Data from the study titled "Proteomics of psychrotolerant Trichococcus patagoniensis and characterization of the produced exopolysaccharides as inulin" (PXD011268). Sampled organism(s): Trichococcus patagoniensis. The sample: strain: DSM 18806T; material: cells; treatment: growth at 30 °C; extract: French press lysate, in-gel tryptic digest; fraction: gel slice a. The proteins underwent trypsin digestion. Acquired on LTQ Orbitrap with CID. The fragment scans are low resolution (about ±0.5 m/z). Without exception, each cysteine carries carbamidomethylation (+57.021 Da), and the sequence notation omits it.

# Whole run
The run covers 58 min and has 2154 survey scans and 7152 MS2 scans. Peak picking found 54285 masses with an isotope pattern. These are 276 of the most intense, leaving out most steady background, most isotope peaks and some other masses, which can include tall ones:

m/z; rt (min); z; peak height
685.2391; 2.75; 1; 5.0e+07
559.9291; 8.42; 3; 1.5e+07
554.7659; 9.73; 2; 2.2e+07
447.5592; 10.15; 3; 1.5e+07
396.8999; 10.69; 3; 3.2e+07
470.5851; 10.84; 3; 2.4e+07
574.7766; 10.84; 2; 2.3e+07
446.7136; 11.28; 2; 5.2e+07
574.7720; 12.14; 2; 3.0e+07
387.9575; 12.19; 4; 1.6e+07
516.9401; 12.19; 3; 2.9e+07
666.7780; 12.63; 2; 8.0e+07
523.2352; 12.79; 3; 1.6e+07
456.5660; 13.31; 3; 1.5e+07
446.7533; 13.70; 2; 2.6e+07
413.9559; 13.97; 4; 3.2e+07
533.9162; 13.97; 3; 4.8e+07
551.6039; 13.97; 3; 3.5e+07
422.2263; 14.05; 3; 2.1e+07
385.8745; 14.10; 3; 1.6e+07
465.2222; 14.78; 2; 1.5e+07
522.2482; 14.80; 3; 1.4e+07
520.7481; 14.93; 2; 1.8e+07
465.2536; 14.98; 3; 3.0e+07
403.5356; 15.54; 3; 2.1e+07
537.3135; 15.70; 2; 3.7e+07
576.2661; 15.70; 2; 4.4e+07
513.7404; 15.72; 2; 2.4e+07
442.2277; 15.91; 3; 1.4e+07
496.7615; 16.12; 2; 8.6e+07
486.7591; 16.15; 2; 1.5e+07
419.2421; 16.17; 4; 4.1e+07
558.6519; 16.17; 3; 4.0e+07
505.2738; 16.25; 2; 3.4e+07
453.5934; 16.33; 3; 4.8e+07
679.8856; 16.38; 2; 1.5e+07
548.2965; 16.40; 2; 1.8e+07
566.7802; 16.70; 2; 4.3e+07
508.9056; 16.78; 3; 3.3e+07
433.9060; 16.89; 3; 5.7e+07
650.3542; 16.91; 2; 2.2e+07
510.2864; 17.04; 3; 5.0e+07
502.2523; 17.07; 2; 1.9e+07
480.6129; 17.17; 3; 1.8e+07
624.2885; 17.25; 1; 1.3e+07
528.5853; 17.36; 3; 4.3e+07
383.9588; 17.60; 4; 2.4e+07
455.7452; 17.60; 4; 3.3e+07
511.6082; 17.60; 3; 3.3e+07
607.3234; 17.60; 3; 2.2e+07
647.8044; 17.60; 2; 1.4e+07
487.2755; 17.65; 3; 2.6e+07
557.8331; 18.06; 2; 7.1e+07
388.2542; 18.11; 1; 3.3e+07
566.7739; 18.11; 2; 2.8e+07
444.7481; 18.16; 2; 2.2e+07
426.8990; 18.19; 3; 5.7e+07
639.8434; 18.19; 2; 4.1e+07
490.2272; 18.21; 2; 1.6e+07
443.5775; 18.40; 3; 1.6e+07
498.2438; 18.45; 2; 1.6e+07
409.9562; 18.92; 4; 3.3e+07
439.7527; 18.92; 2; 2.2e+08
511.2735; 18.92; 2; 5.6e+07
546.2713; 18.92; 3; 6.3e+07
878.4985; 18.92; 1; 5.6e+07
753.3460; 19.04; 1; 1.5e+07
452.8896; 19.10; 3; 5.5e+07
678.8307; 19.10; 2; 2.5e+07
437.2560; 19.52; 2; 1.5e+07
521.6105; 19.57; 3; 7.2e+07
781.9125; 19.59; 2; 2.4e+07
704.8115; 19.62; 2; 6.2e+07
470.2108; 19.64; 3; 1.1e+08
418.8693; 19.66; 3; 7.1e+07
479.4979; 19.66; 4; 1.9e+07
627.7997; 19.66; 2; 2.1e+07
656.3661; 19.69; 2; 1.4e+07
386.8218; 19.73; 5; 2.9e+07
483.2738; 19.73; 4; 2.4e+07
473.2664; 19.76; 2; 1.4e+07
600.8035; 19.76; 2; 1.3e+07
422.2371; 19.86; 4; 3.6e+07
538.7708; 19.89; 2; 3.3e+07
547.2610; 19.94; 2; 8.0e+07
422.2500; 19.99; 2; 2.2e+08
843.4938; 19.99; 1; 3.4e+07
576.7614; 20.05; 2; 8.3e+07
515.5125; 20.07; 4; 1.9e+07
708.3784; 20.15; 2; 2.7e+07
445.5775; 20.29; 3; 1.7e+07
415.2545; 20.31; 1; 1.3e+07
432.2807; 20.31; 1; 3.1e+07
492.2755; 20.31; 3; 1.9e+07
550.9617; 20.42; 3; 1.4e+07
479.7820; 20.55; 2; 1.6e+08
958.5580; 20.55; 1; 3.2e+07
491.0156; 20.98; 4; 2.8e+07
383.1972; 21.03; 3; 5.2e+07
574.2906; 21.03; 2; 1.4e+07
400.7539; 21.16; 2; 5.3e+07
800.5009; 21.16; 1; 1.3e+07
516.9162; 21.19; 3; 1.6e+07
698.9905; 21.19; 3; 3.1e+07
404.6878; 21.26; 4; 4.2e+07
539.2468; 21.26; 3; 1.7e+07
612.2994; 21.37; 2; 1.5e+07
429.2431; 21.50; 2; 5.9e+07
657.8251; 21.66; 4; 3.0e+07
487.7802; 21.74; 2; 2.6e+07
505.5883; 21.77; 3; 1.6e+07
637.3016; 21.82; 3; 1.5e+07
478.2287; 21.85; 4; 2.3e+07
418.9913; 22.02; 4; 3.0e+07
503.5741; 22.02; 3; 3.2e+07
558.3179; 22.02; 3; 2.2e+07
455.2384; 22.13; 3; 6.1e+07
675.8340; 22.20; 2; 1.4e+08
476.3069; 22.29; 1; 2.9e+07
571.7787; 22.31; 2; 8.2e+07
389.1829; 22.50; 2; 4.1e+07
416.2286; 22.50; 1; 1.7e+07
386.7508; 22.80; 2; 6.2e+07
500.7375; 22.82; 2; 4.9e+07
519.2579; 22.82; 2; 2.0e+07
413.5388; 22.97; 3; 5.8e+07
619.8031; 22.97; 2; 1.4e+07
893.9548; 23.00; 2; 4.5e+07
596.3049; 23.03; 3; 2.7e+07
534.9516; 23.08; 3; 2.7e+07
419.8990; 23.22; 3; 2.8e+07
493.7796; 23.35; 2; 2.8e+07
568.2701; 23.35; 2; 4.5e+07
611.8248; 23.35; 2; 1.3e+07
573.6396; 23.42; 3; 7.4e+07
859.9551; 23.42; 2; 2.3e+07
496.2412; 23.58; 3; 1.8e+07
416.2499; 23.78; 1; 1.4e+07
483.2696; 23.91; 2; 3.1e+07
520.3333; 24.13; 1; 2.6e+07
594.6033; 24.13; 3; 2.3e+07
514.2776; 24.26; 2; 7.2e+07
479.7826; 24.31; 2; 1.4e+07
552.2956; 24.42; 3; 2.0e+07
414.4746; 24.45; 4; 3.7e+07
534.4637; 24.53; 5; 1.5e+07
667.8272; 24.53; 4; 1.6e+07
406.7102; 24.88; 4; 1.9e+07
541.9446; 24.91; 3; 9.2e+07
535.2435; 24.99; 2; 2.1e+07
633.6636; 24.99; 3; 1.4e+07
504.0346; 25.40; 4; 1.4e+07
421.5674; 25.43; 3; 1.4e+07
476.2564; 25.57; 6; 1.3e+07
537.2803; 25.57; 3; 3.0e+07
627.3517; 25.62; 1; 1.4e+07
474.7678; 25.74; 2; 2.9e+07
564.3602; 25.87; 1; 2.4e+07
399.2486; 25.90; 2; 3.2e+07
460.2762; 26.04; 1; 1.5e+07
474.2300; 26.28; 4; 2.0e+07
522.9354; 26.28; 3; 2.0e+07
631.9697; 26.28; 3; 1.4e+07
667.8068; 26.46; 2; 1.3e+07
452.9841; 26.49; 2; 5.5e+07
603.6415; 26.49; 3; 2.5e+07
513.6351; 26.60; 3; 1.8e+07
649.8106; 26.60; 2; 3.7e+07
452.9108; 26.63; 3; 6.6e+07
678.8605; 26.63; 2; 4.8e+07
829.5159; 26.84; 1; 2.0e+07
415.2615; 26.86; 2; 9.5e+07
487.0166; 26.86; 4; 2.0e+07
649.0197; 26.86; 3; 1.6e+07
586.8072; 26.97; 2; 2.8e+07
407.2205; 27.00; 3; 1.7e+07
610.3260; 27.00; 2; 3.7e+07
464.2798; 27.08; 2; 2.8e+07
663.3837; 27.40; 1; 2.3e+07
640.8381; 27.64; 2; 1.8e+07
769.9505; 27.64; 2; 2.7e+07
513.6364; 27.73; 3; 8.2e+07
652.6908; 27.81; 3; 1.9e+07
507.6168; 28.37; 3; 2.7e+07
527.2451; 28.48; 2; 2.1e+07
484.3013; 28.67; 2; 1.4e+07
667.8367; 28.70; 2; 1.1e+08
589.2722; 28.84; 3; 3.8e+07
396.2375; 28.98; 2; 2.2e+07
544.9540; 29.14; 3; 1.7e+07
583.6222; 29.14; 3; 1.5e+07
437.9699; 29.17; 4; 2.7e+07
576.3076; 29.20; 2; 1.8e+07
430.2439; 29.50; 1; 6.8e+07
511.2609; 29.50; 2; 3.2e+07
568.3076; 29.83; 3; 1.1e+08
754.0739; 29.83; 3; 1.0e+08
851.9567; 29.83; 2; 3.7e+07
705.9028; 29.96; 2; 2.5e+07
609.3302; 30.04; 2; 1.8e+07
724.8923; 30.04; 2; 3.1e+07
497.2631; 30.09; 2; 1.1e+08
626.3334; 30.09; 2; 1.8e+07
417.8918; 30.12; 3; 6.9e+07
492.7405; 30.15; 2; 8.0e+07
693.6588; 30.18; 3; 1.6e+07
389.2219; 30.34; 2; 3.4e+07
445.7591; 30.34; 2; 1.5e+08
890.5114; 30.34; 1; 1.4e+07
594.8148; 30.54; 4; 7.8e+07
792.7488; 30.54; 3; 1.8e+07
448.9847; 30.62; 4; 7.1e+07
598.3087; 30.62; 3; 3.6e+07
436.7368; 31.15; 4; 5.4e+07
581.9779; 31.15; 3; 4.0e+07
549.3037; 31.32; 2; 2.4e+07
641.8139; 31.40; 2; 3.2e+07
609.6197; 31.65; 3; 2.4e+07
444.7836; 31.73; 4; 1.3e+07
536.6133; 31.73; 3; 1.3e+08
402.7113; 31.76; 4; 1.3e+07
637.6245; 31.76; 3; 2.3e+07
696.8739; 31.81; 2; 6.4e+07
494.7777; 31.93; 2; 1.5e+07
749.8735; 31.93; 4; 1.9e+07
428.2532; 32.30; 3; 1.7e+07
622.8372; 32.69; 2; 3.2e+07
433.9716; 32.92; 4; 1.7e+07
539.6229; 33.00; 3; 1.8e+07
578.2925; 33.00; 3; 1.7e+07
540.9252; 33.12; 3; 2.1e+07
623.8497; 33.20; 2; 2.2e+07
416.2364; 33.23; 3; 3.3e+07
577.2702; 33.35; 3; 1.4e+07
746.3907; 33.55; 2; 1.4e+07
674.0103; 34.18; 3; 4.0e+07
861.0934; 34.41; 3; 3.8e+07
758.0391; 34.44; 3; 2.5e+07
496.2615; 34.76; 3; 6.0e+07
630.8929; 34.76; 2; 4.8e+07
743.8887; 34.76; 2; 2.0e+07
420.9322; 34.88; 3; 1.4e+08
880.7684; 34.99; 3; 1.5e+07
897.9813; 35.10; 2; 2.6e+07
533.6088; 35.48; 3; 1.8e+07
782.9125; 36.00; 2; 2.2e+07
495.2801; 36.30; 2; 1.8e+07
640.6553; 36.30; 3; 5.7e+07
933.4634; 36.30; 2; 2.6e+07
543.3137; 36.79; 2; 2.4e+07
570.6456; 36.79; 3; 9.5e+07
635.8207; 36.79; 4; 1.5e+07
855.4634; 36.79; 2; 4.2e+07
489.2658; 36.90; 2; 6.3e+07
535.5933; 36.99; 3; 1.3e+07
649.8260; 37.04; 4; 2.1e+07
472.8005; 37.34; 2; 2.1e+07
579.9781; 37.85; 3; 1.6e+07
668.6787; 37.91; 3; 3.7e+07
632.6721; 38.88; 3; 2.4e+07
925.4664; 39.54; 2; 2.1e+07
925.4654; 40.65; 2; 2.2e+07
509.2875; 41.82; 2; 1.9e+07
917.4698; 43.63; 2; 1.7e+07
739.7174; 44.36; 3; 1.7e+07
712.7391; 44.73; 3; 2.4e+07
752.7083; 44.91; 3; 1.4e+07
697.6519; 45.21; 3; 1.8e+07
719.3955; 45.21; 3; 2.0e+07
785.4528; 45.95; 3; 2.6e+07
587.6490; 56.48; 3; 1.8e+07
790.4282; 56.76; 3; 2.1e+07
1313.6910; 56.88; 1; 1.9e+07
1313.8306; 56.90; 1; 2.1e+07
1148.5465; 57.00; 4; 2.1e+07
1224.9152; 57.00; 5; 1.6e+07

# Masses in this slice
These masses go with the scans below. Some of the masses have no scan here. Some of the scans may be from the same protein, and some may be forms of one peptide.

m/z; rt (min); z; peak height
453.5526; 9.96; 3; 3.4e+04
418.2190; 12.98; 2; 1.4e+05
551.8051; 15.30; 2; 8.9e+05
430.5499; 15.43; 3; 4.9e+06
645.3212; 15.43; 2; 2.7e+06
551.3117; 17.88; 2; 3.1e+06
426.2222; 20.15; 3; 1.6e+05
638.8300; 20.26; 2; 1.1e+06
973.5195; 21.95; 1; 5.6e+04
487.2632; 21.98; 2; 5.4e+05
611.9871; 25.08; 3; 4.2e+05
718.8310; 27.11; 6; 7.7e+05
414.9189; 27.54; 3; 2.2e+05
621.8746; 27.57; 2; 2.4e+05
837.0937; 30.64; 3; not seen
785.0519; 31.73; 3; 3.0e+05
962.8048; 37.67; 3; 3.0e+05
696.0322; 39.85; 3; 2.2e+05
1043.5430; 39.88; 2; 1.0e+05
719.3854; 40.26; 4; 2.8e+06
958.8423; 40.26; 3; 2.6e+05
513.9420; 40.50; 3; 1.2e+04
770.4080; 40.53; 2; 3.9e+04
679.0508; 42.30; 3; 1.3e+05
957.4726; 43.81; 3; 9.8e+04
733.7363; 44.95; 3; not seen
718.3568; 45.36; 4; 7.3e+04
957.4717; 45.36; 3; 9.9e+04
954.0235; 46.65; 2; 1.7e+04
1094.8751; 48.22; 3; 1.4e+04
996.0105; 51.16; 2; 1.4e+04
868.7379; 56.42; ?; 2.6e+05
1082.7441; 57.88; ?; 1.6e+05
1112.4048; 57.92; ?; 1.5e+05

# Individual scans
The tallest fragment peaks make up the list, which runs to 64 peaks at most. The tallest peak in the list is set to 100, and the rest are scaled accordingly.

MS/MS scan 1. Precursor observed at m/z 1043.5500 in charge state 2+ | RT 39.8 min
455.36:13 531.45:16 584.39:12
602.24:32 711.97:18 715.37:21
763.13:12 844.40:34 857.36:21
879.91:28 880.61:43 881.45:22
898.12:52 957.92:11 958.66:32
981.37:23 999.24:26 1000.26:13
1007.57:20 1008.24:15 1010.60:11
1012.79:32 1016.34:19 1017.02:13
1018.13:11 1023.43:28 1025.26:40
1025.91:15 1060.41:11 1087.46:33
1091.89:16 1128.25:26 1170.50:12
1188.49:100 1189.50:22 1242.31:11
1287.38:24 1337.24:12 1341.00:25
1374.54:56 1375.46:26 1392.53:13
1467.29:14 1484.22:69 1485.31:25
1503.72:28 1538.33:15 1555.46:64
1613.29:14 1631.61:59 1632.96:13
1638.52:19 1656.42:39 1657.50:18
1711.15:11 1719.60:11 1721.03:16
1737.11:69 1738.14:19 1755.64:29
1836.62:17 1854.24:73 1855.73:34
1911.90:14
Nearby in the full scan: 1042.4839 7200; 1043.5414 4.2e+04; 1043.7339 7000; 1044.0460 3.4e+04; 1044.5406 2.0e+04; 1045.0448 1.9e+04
Interpreted peaks: 602.24 -> y6; 711.97 -> b7; 715.37 -> y7; 844.40 -> y8; 898.12 -> b9; 981.37 -> b10-H2O; 999.24 -> b10; 1000.26 -> b10 M+1; 1008.24 -> y19^2; 1087.46 -> y10; 1128.25 -> b11; 1170.50 -> y11-H2O; 1188.49 -> y11; 1189.50 -> y11 M+1; 1242.31 -> b12; 1287.38 -> y12; 1374.54 -> y13; 1375.46 -> y13 M+1; 1503.72 -> y14; 1555.46 -> b15; 1631.61 -> y15; 1638.52 -> b16-H2O; 1656.42 -> b16; 1657.50 -> b16 M+1; 1755.64 -> b17; 1836.62 -> b18-H2O; 1911.90 -> b19
Potential peptides:
  AGNLVQESVTENEIATVVGR - 99%
Source protein: Chaperone protein ClpB (clpB, A0A2T5IAE4)

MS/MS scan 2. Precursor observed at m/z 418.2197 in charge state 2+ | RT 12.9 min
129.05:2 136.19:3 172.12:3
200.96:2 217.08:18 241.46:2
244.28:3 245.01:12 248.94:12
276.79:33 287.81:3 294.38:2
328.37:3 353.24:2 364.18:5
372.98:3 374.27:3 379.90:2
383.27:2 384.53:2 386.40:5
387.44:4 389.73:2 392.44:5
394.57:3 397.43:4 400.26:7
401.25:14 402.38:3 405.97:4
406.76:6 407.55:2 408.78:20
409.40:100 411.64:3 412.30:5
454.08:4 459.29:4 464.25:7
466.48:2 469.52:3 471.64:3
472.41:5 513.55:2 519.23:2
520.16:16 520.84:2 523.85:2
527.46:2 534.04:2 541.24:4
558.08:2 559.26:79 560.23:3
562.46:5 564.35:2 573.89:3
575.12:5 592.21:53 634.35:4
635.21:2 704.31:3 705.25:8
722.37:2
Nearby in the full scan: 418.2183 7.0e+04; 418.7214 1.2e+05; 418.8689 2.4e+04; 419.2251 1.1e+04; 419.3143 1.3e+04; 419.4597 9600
Interpreted peaks: 364.18 -> b3; 401.25 -> y3; 402.38 -> y3 M+1; 409.40 -> precursor-H2O^2; 541.24 -> y5-H2O; 559.26 -> y5; 560.23 -> y5 M+1; 704.31 -> y6-H2O; 705.25 -> y6-NH3; 722.37 -> y6
Potential peptides:
  LYSAPER - 90%
Source protein: Glucan 1,6-alpha-glucosidase (C8U37_104102, A0A2T5INQ3)

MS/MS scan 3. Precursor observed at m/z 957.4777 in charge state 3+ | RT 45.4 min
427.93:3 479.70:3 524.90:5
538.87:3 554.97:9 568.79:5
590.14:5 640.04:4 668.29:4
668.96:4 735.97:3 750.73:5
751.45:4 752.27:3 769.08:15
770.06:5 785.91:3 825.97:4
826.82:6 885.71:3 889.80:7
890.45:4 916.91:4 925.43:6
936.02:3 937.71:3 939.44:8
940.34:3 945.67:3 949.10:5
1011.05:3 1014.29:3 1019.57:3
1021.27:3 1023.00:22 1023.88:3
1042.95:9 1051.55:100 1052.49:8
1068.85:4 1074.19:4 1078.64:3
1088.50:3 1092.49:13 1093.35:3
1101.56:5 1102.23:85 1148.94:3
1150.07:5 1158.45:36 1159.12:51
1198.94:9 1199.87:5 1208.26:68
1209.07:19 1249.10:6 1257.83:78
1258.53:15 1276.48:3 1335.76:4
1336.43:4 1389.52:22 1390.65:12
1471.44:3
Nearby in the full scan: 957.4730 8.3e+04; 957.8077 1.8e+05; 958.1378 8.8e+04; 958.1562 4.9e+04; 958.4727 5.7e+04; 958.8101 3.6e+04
Interpreted peaks: 554.97 -> b6; 590.14 -> y5; 668.29 -> b7; 735.97 -> y13^2; 769.08 -> b8; 770.06 -> b8 M+1; 889.80 -> b18^2; 939.44 -> b10-H2O; 940.34 -> b10-H2O M+1; 1023.00 -> y18^2; 1042.95 -> y19-NH3^2 or y19-H2O^2; 1051.55 -> y19^2; 1092.49 -> y9; 1093.35 -> y9 M+1; 1102.23 -> y20^2; 1158.45 -> y21^2; 1198.94 -> y22-H2O^2; 1208.26 -> y22^2; 1257.83 -> y23^2; 1258.53 -> y11-H2O; 1276.48 -> y11; 1335.76 -> y25^2
Potential peptides:
  AEGVVVLTGMNTEVGHIANM[+15.9949]LQNAEEK - 90%
Source protein: P-type Ca(2+) transporter (C8U37_10563, A0A2T5IMW7)

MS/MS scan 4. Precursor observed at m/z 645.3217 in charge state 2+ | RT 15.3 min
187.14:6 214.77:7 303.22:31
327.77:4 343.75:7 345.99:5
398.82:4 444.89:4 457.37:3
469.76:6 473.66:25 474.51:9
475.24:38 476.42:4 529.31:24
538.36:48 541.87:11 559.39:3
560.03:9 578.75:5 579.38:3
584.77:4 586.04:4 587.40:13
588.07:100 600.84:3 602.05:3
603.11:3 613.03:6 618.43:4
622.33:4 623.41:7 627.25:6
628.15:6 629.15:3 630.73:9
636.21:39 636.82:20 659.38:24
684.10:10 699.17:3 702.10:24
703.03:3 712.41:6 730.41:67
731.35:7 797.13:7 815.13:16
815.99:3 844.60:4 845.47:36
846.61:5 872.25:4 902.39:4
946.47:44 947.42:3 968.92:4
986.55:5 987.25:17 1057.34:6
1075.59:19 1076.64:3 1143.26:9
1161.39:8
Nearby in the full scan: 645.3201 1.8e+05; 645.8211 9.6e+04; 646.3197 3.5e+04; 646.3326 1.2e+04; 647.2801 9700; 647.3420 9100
Interpreted peaks: 187.14 -> a2; 303.22 -> y2; 473.66 -> y9^2; 475.24 -> y4; 476.42 -> y4 M+1; 529.31 -> y10-H2O^2; 538.36 -> y10^2; 541.87 -> b5-H2O; 560.03 -> b5; 588.07 -> y5 or y11^2; 613.03 -> b6-H2O; 636.21 -> precursor-H2O^2; 659.38 -> y6; 684.10 -> b7-H2O; 702.10 -> b7; 703.03 -> b7 M+1; 712.41 -> y7-H2O; 730.41 -> y7; 731.35 -> y7 M+1; 797.13 -> b8-H2O; 815.13 -> b8; 815.99 -> b8 M+1; 845.47 -> y8; 846.61 -> y8 M+1; 872.25 -> b9; 946.47 -> y9; 947.42 -> y9 M+1; 987.25 -> b10; 1057.34 -> y10-H2O; 1075.59 -> y10; 1076.64 -> y10 M+1; 1143.26 -> b11
Potential peptides:
  DVETDAALGDRK - 99%
Source protein: P-type Ca(2+) transporter (C8U37_10563, A0A2T5IMW7)

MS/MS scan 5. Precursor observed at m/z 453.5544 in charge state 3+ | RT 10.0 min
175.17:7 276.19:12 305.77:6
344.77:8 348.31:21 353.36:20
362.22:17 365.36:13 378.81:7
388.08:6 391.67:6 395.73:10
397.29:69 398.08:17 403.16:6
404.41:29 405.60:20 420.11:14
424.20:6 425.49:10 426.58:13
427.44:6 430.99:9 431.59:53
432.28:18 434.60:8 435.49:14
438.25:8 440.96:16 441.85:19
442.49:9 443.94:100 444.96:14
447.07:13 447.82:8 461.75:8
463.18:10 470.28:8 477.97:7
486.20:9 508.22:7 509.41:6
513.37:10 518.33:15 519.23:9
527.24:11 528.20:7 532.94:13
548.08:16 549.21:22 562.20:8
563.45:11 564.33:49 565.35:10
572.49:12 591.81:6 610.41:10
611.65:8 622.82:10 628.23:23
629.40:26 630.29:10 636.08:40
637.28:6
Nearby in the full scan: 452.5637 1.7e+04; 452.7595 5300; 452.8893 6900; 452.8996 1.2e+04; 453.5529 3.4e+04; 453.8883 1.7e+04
Interpreted peaks: 175.17 -> y1; 305.77 -> b5^2; 362.22 -> b6^2; 403.16 -> y3-NH3; 420.11 -> y3; 463.18 -> b4-H2O; 470.28 -> b8^2; 508.22 -> y8^2; 549.21 -> y4; 572.49 -> y9^2; 622.82 -> y10^2; 636.08 -> y5
Potential peptides:
  NTKHEISEMNR - 95%
Source protein: Keratin, type II cytoskeletal 5 (KRT5, P13647, Homo sapiens) (or a close relative), a common contaminant

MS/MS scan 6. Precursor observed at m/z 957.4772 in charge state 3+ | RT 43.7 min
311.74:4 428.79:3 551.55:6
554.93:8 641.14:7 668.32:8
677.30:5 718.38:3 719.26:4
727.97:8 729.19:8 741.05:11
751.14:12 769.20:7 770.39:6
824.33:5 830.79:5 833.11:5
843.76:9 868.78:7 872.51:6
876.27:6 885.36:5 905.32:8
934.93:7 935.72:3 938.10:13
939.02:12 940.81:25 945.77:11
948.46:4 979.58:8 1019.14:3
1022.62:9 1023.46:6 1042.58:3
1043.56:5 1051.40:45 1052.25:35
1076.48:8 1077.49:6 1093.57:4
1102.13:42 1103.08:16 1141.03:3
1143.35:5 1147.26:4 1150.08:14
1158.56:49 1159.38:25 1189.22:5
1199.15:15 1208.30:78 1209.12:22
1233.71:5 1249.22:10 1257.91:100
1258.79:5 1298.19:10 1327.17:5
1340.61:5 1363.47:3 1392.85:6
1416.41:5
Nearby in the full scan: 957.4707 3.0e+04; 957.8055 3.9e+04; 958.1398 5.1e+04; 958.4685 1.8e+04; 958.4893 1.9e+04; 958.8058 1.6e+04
Same precursor as scan 3, but 2 min earlier. A modification may sit on another residue here, which would move the fragments between the two sites. The peaks in common include that scan's b7, y19^2, y20^2, y21^2, y22^2 and y23^2.
Interpreted peaks: 668.32 -> b7; 718.38 -> y6; 727.97 -> y13^2; 729.19 -> y20-H2O^3 or b15-NH3^2; 940.81 -> y17-H2O^2 or y17-NH3^2; 1051.40 -> y19^2; 1076.48 -> y9; 1077.49 -> y9 M+1; 1102.13 -> y20^2; 1141.03 -> b22^2; 1158.56 -> y21^2; 1199.15 -> y22-H2O^2; 1208.30 -> y22^2; 1233.71 -> b24^2; 1257.91 -> y23^2; 1298.19 -> b25^2 or y24-H2O^2
Potential peptides:
  AEGVVVLTGM[+15.9949]NTEVGHIANMLQNAEEK - 95%
Source protein: P-type Ca(2+) transporter (C8U37_10563, A0A2T5IMW7)

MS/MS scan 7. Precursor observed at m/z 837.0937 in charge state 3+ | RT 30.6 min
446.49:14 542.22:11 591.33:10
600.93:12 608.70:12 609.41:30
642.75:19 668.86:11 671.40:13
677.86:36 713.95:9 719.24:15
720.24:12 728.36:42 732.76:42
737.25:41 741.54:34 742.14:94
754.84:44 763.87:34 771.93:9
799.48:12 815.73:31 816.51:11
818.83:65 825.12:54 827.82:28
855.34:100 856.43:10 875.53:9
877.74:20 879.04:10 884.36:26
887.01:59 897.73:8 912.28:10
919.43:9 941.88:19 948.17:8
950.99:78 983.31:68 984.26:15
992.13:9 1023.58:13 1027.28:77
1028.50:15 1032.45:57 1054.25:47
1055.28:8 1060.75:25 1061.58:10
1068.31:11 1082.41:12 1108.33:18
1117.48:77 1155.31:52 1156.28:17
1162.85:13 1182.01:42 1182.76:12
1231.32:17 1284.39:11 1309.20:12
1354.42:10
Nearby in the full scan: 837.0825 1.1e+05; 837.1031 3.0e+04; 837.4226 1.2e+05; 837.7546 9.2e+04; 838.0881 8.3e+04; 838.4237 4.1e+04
Interpreted peaks: 542.22 -> b5; 642.75 -> y11^2; 668.86 -> b13-H2O^2; 677.86 -> b13^2; 719.24 -> y6-H2O or b14-H2O^2; 728.36 -> b14^2; 737.25 -> y6; 741.54 -> y13^2; 754.84 -> b15-H2O^2; 763.87 -> b15^2; 799.48 -> y14^2 or y22^3; 827.82 -> y15^2; 855.34 -> b8; 856.43 -> b8 M+1; 877.74 -> b17-H2O^2; 884.36 -> y16^2 or a9; 887.01 -> b17^2; 912.28 -> b9; 941.88 -> b18-H2O^2; 950.99 -> b18^2; 983.31 -> y8; 1027.28 -> b10; 1032.45 -> b19^2; 1054.25 -> y9; 1055.28 -> y9 M+1; 1060.75 -> b20^2; 1108.33 -> b21-H2O^2; 1117.48 -> b21^2; 1155.31 -> y10; 1156.28 -> y10 M+1; 1162.85 -> y21^2; 1182.01 -> b22^2; 1284.39 -> y11; 1354.42 -> b13
Potential peptides:
  IANDKSLIGDPTETAM[+15.9949]VQYGLEK - 99%
Source protein: P-type Ca(2+) transporter (C8U37_10563, A0A2T5IMW7)

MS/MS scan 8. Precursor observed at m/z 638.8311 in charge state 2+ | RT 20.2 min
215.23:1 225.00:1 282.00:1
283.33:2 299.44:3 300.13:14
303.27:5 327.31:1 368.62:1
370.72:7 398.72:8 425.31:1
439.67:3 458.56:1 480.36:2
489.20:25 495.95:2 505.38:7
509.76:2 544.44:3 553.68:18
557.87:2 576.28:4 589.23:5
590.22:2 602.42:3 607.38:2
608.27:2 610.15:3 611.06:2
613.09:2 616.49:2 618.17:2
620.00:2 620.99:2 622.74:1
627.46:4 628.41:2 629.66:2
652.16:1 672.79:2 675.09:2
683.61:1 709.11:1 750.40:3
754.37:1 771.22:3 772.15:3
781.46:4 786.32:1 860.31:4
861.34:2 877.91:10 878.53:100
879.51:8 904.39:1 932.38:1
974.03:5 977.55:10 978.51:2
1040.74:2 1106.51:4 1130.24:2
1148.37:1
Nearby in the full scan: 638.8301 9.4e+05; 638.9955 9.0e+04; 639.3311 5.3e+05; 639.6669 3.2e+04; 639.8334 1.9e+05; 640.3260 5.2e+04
Interpreted peaks: 300.13 -> b3; 303.27 -> y2; 489.20 -> y8^2; 505.38 -> y4; 553.68 -> y9^2; 616.49 -> y5-H2O; 781.46 -> y6; 878.53 -> y7; 879.51 -> y7 M+1; 977.55 -> y8; 978.51 -> y8 M+1; 1106.51 -> y9
Potential peptides:
  VAEVPFESDRK - 99%
Source protein: P-type Ca(2+) transporter (C8U37_10563, A0A2T5IMW7)

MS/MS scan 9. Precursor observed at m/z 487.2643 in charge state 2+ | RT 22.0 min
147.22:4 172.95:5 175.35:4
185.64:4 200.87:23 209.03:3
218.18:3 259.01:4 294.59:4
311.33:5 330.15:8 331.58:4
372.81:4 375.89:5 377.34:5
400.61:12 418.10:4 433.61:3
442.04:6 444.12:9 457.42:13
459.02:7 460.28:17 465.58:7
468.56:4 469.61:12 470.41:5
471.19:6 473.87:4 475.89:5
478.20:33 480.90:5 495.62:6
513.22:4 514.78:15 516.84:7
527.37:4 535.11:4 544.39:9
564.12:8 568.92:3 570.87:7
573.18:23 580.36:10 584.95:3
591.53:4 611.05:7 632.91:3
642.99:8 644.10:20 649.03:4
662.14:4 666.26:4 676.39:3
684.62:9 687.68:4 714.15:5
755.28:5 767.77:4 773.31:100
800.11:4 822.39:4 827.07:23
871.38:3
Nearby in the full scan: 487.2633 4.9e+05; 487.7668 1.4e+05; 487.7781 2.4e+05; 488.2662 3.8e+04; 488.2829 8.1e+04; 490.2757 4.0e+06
Interpreted peaks: 172.95 -> a2; 200.87 -> b2; 442.04 -> y4-H2O; 460.28 -> y4; 478.20 -> precursor-H2O^2; 573.18 -> y5; 642.99 -> b6; 644.10 -> y6; 714.15 -> b7; 755.28 -> y7-H2O; 773.31 -> y7; 827.07 -> b8
Potential peptides:
  AEEAIEALK - 99%
Source protein: P-type Ca(2+) transporter (C8U37_10563, A0A2T5IMW7)

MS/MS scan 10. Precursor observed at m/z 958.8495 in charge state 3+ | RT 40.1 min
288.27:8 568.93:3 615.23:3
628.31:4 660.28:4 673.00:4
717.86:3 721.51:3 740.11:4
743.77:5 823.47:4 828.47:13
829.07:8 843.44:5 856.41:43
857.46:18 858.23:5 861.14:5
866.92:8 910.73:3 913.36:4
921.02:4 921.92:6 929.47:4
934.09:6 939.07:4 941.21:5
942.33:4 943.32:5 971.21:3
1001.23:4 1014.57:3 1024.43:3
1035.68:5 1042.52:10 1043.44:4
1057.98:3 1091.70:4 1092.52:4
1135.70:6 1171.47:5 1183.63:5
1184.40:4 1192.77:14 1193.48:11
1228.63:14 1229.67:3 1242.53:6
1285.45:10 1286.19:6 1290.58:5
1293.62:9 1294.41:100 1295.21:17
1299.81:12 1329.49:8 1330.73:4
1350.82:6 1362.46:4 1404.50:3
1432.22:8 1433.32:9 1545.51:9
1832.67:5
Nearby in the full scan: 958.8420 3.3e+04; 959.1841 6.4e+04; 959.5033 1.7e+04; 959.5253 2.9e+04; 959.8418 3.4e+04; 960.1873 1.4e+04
Interpreted peaks: 288.27 -> y2; 660.28 -> y5; 828.47 -> y23^3; 843.44 -> b16-H2O^2; 856.41 -> y7; 866.92 -> y24^3; 921.92 -> y17^2; 1014.57 -> b9-H2O; 1024.43 -> y9-H2O; 1035.68 -> y19^2; 1042.52 -> y9; 1043.44 -> y9 M+1; 1135.70 -> y21^2; 1171.47 -> y10; 1183.63 -> y22-H2O^2; 1192.77 -> y22^2; 1228.63 -> y11; 1229.67 -> y11 M+1; 1285.45 -> b24-H2O^2 or b24-NH3^2; 1290.58 -> b11; 1294.41 -> b24^2; 1299.81 -> y24^2; 1329.49 -> y12; 1350.82 -> b25^2; 1545.51 -> b14; 1832.67 -> b17
Potential peptides:
  LYDVNSLKVEEAALTGESVPVEKDLR - 99%
Source protein: P-type Ca(2+) transporter (C8U37_10563, A0A2T5IMW7)

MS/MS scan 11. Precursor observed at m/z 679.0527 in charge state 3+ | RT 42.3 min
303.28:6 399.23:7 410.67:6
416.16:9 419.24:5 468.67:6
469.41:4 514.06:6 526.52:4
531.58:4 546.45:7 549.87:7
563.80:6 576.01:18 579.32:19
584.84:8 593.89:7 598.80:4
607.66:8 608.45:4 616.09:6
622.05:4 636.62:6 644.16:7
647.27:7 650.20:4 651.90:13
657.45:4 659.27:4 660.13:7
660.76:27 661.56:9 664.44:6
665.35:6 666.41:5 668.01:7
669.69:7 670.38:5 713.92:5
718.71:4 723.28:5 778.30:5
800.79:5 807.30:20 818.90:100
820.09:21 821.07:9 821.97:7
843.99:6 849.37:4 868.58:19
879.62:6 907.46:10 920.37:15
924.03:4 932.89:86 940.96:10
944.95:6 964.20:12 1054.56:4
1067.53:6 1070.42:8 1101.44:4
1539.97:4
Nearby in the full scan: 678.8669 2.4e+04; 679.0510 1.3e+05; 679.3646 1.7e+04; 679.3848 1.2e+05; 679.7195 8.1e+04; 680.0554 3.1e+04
Interpreted peaks: 303.28 -> y2; 399.23 -> b4; 579.32 -> y15^3; 607.66 -> y10^2; 660.13 -> y5; 664.44 -> y11^2; 713.92 -> y12^2; 818.90 -> y14^2; 868.58 -> y15^2; 932.89 -> y16^2; 944.95 -> b17^2; 1067.53 -> y9-H2O; 1539.97 -> y13
Potential peptides:
  AVEVPLVIENPTLWNGRK - 99%
Source protein: Beta-galactosidase (C8U37_11660, A0A2T5IG11)

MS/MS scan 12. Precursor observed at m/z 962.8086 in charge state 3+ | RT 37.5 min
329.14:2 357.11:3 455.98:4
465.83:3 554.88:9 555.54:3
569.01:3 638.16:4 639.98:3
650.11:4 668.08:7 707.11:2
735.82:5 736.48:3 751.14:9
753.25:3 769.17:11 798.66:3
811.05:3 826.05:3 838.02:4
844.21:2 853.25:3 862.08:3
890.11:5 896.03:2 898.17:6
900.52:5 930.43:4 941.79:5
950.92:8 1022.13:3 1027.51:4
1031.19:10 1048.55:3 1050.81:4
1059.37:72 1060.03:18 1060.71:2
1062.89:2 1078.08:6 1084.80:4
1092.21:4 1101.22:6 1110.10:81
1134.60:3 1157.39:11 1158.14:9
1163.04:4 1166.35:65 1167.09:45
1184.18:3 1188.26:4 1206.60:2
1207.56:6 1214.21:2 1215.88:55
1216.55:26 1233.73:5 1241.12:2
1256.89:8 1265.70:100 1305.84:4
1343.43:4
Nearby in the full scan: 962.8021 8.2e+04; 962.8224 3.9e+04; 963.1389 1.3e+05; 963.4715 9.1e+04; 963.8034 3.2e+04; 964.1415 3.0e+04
Compared with scan 3, the neutral mass is about 15.99 Da heavier. Shared peaks include scan 3's b6, b7, b8, y9 and y13^2. Shifted by that mass, divided by the ion's charge: scan 3's y18^2 to 1031.19, y19^2 to 1059.37, y20^2 to 1110.10, y21^2 to 1166.35, y22^2 to 1215.88.
Interpreted peaks: 357.11 -> b4; 455.98 -> b5; 554.88 -> b6; 668.08 -> b7; 735.82 -> y13^2; 751.14 -> b8-H2O; 769.17 -> b8; 1031.19 -> y18^2; 1059.37 -> y19^2; 1084.80 -> b21^2; 1092.21 -> y9; 1110.10 -> y20^2; 1157.39 -> y21-H2O^2; 1166.35 -> y21^2; 1188.26 -> b12; 1215.88 -> y22^2; 1265.70 -> y23^2; 1343.43 -> y25^2
Potential peptides:
  AEGVVVLTGM[+15.9949]NTEVGHIANM[+15.9949]LQNAEEK - 99%
Source protein: P-type Ca(2+) transporter (C8U37_10563, A0A2T5IMW7)

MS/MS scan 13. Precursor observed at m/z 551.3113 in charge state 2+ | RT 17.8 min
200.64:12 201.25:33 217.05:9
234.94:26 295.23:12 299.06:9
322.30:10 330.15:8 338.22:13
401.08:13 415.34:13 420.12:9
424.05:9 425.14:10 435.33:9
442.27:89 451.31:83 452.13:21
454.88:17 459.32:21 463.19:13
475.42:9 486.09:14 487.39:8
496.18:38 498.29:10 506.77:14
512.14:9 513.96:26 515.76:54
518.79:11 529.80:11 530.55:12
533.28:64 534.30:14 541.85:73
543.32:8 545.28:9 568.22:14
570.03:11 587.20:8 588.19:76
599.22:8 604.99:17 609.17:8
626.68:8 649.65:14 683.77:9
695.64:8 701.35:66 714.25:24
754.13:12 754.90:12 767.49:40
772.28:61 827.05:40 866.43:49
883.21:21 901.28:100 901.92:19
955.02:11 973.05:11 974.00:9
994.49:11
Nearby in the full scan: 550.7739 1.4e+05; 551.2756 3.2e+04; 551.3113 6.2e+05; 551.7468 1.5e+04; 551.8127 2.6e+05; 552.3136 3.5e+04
Compared with scan 9, the neutral mass is about 128.09 Da heavier. Recurring here: scan 9's b7 and b8. Moved by the same mass: scan 9's y4 to 588.19 (y5 here), y5 to 701.35 (y6 here), y6 to 772.28 (y7 here), y7 to 901.28 (y8 here).
Interpreted peaks: 330.15 -> b3; 401.08 -> b4; 451.31 -> y8^2; 459.32 -> y4; 496.18 -> b5-H2O; 513.96 -> b5; 515.76 -> y9^2; 541.85 -> precursor-H2O^2; 588.19 -> y5; 701.35 -> y6; 714.25 -> b7; 772.28 -> y7; 827.05 -> b8; 901.28 -> y8
Potential peptides:
  AEEAIEALKK - 99%
Source protein: P-type Ca(2+) transporter (C8U37_10563, A0A2T5IMW7)

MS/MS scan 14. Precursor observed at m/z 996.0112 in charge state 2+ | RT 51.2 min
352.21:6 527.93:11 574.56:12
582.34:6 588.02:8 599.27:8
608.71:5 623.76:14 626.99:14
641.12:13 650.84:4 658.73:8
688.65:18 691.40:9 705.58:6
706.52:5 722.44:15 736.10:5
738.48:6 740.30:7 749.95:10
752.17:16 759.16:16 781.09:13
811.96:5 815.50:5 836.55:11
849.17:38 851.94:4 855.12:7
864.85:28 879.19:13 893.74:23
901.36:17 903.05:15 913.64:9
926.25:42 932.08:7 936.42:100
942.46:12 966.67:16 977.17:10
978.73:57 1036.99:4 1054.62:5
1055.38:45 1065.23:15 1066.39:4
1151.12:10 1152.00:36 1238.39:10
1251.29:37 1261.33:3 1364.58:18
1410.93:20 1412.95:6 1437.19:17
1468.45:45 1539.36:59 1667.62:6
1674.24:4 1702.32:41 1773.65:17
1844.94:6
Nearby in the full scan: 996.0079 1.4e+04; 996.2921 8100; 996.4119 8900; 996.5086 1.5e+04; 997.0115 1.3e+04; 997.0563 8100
Interpreted peaks: 599.27 -> a5; 626.99 -> b5; 740.30 -> b6; 749.95 -> y7; 855.12 -> b7; 879.19 -> y8; 926.25 -> b8; 936.42 -> y9; 1055.38 -> b9; 1065.23 -> y10; 1066.39 -> y10 M+1; 1251.29 -> y12; 1364.58 -> y13; 1468.45 -> b13; 1539.36 -> b14; 1773.65 -> b16
Potential peptides:
  LWVDLLDAEGENIAYAAK - 99%
Source protein: Beta-galactosidase (C8U37_11660, A0A2T5IG11)

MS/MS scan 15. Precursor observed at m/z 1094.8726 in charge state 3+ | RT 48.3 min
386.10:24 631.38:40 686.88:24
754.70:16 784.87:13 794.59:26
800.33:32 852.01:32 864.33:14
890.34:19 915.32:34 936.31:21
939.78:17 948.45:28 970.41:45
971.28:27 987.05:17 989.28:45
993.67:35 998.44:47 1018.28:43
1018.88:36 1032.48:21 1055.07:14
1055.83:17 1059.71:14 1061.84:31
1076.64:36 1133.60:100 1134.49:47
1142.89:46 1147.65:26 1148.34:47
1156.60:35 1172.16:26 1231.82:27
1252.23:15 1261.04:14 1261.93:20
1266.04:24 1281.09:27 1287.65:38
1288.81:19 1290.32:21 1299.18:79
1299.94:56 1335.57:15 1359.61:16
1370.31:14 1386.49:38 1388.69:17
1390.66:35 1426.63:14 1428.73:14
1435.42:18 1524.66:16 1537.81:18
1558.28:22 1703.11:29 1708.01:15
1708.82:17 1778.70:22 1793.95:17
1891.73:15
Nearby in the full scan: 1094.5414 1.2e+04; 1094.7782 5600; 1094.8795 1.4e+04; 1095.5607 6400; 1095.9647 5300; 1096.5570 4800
Interpreted peaks: 386.10 -> b4; 631.38 -> y11^2; 800.33 -> y7; 890.34 -> b16^2; 915.32 -> b9; 970.41 -> y9; 971.28 -> y9 M+1; 998.44 -> y17^2; 1018.28 -> y26^3; 1055.83 -> y18^2; 1133.60 -> y10; 1134.49 -> y10 M+1; 1147.65 -> b20-H2O^2; 1156.60 -> b20^2; 1287.65 -> b12; 1288.81 -> b12 M+1; 1299.18 -> b23^2; 1390.66 -> y12; 1778.70 -> b16; 1891.73 -> b17
Potential peptides:
  GGDRVTSQNQEDQYEALEKYGIDLVQAVR at M+1 - 80%
  GGDRVTSQNQEDQ[+0.9840]YEALEKYGIDLVQAVR - 10%
Source protein: Chaperone protein ClpB (clpB, A0A2T5IAE4)

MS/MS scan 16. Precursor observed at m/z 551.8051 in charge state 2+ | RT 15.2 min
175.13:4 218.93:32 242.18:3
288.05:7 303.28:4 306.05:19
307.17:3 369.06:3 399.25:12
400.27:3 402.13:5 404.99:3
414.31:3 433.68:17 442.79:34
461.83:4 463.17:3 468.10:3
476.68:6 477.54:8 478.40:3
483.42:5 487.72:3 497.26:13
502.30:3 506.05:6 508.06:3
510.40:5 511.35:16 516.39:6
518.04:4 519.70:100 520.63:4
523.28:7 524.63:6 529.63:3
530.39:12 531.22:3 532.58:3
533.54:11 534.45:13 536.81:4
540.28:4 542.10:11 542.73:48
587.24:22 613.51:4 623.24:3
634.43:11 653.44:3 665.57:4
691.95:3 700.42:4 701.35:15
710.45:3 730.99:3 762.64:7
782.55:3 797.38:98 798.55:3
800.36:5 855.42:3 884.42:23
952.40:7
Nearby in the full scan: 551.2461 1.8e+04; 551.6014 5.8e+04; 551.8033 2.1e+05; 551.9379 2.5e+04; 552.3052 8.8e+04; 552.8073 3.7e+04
Interpreted peaks: 175.13 -> y1; 218.93 -> b2; 288.05 -> b3-H2O; 306.05 -> b3; 399.25 -> y7^2; 402.13 -> y3; 433.68 -> y8-H2O^2; 442.79 -> y8^2; 542.73 -> precursor-H2O^2; 587.24 -> y5 or b6; 700.42 -> y6; 701.35 -> b7; 797.38 -> y7; 798.55 -> y7 M+1; 800.36 -> b8; 884.42 -> y8
Potential peptides:
  M[+15.9949]ASPLANVKR - 99%
Source protein: P-type Ca(2+) transporter (C8U37_10563, A0A2T5IMW7)

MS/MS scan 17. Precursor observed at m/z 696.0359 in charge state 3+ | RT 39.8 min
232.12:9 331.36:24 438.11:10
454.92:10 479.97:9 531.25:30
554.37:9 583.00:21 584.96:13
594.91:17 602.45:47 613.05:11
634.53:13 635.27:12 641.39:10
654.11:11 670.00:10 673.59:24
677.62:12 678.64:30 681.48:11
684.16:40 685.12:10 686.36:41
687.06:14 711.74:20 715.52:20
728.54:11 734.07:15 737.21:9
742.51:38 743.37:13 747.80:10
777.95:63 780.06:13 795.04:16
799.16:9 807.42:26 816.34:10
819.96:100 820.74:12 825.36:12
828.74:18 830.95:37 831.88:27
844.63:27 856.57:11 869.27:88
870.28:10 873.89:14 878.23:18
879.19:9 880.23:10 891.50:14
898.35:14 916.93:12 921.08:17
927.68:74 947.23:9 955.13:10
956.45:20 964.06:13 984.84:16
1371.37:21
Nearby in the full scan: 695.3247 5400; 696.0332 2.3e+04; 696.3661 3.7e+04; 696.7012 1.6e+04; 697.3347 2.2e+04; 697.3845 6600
Same neutral mass as scan 1, in a different charge state and at about the same time. The peaks in common include scan 1's b9, y6, y7 and y8.
Interpreted peaks: 232.12 -> y2; 331.36 -> y3; 479.97 -> y9^2; 531.25 -> y5; 594.91 -> y11^2; 602.45 -> y6; 613.05 -> b12-H2O^2; 677.62 -> b13-H2O^2; 686.36 -> b13^2; 715.52 -> y7; 734.07 -> b14-H2O^2; 816.34 -> y15^2; 819.96 -> b16-H2O^2; 844.63 -> y8; 898.35 -> b9; 956.45 -> b19^2
Potential peptides:
  AGNLVQESVTENEIATVVGR - 99%
Source protein: Chaperone protein ClpB (clpB, A0A2T5IAE4)

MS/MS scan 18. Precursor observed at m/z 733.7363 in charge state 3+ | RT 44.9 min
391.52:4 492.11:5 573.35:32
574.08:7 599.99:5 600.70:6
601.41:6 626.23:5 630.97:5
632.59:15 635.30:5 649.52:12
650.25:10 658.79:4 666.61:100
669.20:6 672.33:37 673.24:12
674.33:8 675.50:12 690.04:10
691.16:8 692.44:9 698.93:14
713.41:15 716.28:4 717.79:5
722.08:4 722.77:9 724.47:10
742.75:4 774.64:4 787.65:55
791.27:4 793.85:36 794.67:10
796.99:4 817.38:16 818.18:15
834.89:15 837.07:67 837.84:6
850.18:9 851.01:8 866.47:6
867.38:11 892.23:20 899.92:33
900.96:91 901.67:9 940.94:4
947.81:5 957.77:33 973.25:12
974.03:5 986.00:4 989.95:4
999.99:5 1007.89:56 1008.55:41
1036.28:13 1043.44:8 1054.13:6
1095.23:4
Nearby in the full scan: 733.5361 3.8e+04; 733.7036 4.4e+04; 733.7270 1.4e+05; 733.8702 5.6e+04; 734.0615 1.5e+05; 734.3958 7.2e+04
Interpreted peaks: 573.35 -> y9^2; 630.97 -> y10^2; 666.61 -> y11^2; 672.33 -> y17^3; 722.77 -> y12^2; 787.65 -> y13^2; 834.89 -> b15^2; 837.07 -> y14^2; 892.23 -> b16^2 or y15-H2O^2; 900.96 -> y15^2; 957.77 -> y16^2; 1007.89 -> y17^2
Potential peptides:
  LATLQVELADLREESNELR - 90%
Source protein: Chaperone protein ClpB (clpB, A0A2T5IAE4)

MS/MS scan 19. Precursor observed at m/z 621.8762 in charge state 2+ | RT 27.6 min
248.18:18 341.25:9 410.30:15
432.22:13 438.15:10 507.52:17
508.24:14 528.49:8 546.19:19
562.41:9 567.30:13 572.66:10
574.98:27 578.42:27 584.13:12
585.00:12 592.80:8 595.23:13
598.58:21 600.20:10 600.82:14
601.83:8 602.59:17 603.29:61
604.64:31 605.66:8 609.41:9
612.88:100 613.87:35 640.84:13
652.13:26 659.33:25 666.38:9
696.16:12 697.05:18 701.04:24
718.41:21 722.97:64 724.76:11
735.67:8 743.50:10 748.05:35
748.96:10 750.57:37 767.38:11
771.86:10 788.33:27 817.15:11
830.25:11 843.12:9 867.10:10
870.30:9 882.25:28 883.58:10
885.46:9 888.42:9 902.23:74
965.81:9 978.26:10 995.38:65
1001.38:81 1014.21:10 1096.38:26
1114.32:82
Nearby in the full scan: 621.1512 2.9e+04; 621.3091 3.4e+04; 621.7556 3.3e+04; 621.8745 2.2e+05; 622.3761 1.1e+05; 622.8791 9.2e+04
Interpreted peaks: 341.25 -> b3; 432.22 -> y4; 438.15 -> b4-NH3; 546.19 -> y5; 584.13 -> b5; 612.88 -> precursor-H2O^2; 659.33 -> y6; 697.05 -> b6; 788.33 -> y7; 882.25 -> b8; 902.23 -> y8; 995.38 -> b9; 1001.38 -> y9; 1096.38 -> b10; 1114.32 -> y10
Potential peptides:
  KLVNELNALTK - 99%
Source protein: Beta-galactosidase (C8U37_11660, A0A2T5IG11)

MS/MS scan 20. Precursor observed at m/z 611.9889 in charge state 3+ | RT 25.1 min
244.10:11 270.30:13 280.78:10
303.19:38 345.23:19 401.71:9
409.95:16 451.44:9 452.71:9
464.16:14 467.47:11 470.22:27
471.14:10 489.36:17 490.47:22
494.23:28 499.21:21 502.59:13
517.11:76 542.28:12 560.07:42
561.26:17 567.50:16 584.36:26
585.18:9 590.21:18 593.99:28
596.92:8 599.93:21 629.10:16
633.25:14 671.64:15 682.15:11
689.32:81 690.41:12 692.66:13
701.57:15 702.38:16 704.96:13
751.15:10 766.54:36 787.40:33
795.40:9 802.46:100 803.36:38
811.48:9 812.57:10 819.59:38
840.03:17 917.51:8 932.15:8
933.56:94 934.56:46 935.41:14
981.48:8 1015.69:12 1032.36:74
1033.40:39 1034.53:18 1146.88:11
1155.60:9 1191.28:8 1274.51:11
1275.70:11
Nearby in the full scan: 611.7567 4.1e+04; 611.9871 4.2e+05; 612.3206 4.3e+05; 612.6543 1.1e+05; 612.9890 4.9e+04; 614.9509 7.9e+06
Interpreted peaks: 270.30 -> b2; 280.78 -> y5^2; 303.19 -> y2; 451.44 -> y8^2; 467.47 -> b8^2; 470.22 -> b4; 471.14 -> b4 M+1; 489.36 -> y4; 517.11 -> b9^2; 542.28 -> y5-H2O; 560.07 -> y5 or y15^3; 633.25 -> b5; 689.32 -> y6; 766.54 -> b14^2; 802.46 -> y7; 803.36 -> y7 M+1; 819.59 -> b7; 933.56 -> b8; 934.56 -> b8 M+1; 1015.69 -> y9; 1032.36 -> b9; 1033.40 -> b9 M+1; 1274.51 -> b11; 1275.70 -> b11 M+1
Potential peptides:
  RLAEYGENVLEAGEKR - 99%
Source protein: P-type Ca(2+) transporter (C8U37_10563, A0A2T5IMW7)

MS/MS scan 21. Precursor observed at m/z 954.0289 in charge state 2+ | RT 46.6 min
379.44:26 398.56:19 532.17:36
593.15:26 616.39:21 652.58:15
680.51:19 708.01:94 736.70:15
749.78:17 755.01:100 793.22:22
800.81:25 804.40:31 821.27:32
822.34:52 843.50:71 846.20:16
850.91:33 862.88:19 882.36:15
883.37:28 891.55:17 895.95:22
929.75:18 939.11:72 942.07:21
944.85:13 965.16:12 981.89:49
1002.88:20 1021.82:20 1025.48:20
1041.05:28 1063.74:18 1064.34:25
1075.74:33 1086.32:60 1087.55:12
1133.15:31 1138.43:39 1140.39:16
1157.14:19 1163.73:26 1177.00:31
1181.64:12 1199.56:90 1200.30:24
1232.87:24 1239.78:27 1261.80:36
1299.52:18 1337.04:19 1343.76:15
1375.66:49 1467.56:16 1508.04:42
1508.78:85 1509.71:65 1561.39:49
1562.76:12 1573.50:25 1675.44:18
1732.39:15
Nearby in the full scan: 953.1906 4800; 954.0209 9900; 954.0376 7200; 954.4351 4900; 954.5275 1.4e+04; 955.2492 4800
Against scan 11, this peptide measures about 128.09 Da lighter. Shifted by that mass, divided by the ion's charge: that scan's y5 to 532.17 (y4 here), y14^2 to 755.01 (y13^2 here), y15^2 to 804.40 (y14^2 here).
Interpreted peaks: 532.17 -> y4; 755.01 -> y13^2; 804.40 -> y14^2; 821.27 -> b8; 843.50 -> y7; 944.85 -> precursor-H2O^2; 1064.34 -> b10; 1086.32 -> y9; 1199.56 -> y10; 1375.66 -> b13; 1508.78 -> y13; 1509.71 -> y13 M+1
Potential peptides:
  AVEVPLVIENPTLWNGR - 99%
Source protein: Beta-galactosidase (C8U37_11660, A0A2T5IG11)

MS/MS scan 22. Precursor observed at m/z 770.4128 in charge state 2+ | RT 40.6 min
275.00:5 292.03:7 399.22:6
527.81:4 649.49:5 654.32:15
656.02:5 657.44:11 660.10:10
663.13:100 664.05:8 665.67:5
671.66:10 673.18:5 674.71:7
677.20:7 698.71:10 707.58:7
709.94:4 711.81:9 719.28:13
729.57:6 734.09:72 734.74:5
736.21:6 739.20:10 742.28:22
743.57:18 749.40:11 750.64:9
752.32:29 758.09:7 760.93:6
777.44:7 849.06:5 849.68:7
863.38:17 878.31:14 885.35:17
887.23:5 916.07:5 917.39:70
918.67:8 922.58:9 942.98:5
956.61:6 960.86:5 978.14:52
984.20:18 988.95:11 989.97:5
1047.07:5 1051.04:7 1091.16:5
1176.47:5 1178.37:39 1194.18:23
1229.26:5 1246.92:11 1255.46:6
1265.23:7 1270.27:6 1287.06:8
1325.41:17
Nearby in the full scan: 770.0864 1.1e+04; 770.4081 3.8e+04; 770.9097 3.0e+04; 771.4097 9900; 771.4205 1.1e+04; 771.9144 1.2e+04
Interpreted peaks: 275.00 -> y3; 654.32 -> y13-H2O^2; 663.13 -> y13^2; 677.20 -> b6; 863.38 -> y9; 978.14 -> y10; 1176.47 -> b11-H2O; 1178.37 -> y12; 1194.18 -> b11; 1265.23 -> b12; 1325.41 -> y13
Potential peptides:
  TIFSLDM[+15.9949]GSLIAGAK - 99%
Source protein: Chaperone protein ClpB (clpB, A0A2T5IAE4)

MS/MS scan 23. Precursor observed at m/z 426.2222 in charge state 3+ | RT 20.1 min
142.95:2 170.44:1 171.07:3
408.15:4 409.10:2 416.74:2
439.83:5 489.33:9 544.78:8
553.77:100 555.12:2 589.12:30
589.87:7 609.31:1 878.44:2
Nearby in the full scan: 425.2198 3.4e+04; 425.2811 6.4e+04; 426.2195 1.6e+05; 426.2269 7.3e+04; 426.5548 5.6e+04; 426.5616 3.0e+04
The same neutral mass as scan 8, at another charge and at about the same time. The peaks in common include scan 8's y7, y8^2 and y9^2.
Interpreted peaks: 171.07 -> b2; 439.83 -> y7^2; 489.33 -> y8^2; 544.78 -> y9-H2O^2; 553.77 -> y9^2; 589.12 -> y10^2; 878.44 -> y7
Potential peptides:
  VAEVPFESDRK - 90%
Source protein: P-type Ca(2+) transporter (C8U37_10563, A0A2T5IMW7)

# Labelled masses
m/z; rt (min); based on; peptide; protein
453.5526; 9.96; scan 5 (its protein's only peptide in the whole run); NTKHEISEMNR; KRT5 of Homo sapiens (or a close relative), a contaminant (rests on one peptide)
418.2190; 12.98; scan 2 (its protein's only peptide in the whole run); LYSAPER; Glucan 1,6-alpha-glucosidase (A0A2T5INQ3) (rests on one peptide)
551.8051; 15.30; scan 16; M[+15.9949]ASPLANVKR; P-type Ca(2+) transporter (A0A2T5IMW7)
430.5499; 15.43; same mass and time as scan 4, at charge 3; DVETDAALGDRK; P-type Ca(2+) transporter (A0A2T5IMW7)
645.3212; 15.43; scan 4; DVETDAALGDRK; P-type Ca(2+) transporter (A0A2T5IMW7)
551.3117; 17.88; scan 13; AEEAIEALKK; P-type Ca(2+) transporter (A0A2T5IMW7)
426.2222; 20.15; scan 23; VAEVPFESDRK; P-type Ca(2+) transporter (A0A2T5IMW7)
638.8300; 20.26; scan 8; VAEVPFESDRK; P-type Ca(2+) transporter (A0A2T5IMW7)
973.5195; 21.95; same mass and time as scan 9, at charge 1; AEEAIEALK; P-type Ca(2+) transporter (A0A2T5IMW7)
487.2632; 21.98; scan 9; AEEAIEALK; P-type Ca(2+) transporter (A0A2T5IMW7)
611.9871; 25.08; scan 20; RLAEYGENVLEAGEKR; P-type Ca(2+) transporter (A0A2T5IMW7)
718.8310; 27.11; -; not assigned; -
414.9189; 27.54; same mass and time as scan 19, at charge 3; KLVNELNALTK; Beta-galactosidase (A0A2T5IG11)
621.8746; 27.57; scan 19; KLVNELNALTK; Beta-galactosidase (A0A2T5IG11)
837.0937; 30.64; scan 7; IANDKSLIGDPTETAM[+15.9949]VQYGLEK; P-type Ca(2+) transporter (A0A2T5IMW7)
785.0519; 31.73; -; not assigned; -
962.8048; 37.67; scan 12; AEGVVVLTGM[+15.9949]NTEVGHIANM[+15.9949]LQNAEEK; P-type Ca(2+) transporter (A0A2T5IMW7)
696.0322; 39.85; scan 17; AGNLVQESVTENEIATVVGR; clpB
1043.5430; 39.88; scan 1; AGNLVQESVTENEIATVVGR; clpB
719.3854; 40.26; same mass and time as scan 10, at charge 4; LYDVNSLKVEEAALTGESVPVEKDLR; P-type Ca(2+) transporter (A0A2T5IMW7)
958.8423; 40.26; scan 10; LYDVNSLKVEEAALTGESVPVEKDLR; P-type Ca(2+) transporter (A0A2T5IMW7)
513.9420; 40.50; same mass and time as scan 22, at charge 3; TIFSLDM[+15.9949]GSLIAGAK; clpB
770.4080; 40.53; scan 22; TIFSLDM[+15.9949]GSLIAGAK; clpB
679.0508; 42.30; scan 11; AVEVPLVIENPTLWNGRK; Beta-galactosidase (A0A2T5IG11)
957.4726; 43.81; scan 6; AEGVVVLTGM[+15.9949]NTEVGHIANMLQNAEEK; P-type Ca(2+) transporter (A0A2T5IMW7)
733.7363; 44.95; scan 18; LATLQVELADLREESNELR; clpB
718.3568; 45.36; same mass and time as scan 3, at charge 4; AEGVVVLTGMNTEVGHIANM[+15.9949]LQNAEEK; P-type Ca(2+) transporter (A0A2T5IMW7)
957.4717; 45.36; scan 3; AEGVVVLTGMNTEVGHIANM[+15.9949]LQNAEEK; P-type Ca(2+) transporter (A0A2T5IMW7)
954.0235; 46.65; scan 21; AVEVPLVIENPTLWNGR; Beta-galactosidase (A0A2T5IG11)
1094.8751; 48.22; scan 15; GGDRVTSQNQEDQYEALEKYGIDLVQAVR at M+1 (uncertain); clpB
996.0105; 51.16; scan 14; LWVDLLDAEGENIAYAAK; Beta-galactosidase (A0A2T5IG11)
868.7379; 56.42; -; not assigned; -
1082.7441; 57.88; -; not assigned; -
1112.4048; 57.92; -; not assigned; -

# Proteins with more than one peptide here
- Scans 1, 15, 17, 18 and 22: 4 peptides of Chaperone protein ClpB (clpB, A0A2T5IAE4). These scans cover residues 147-175, 238-252, 443-461 and 529-548 of its 873 residues.
- Scans 3, 4, 6, 7, 8, 9, 10, 12, 13, 16, 20 and 23: 9 peptides of P-type Ca(2+) transporter (C8U37_10563, A0A2T5IMW7). These scans cover residues 37-52, 108-127, 159-196, 210-236, 379-401 and 415-425 of its 890 residues.
- Scans 11, 14, 19 and 21: 4 peptides of Beta-galactosidase (C8U37_11660, A0A2T5IG11). These scans cover residues 200-217, 228-245 and 407-417 of its 768 residues.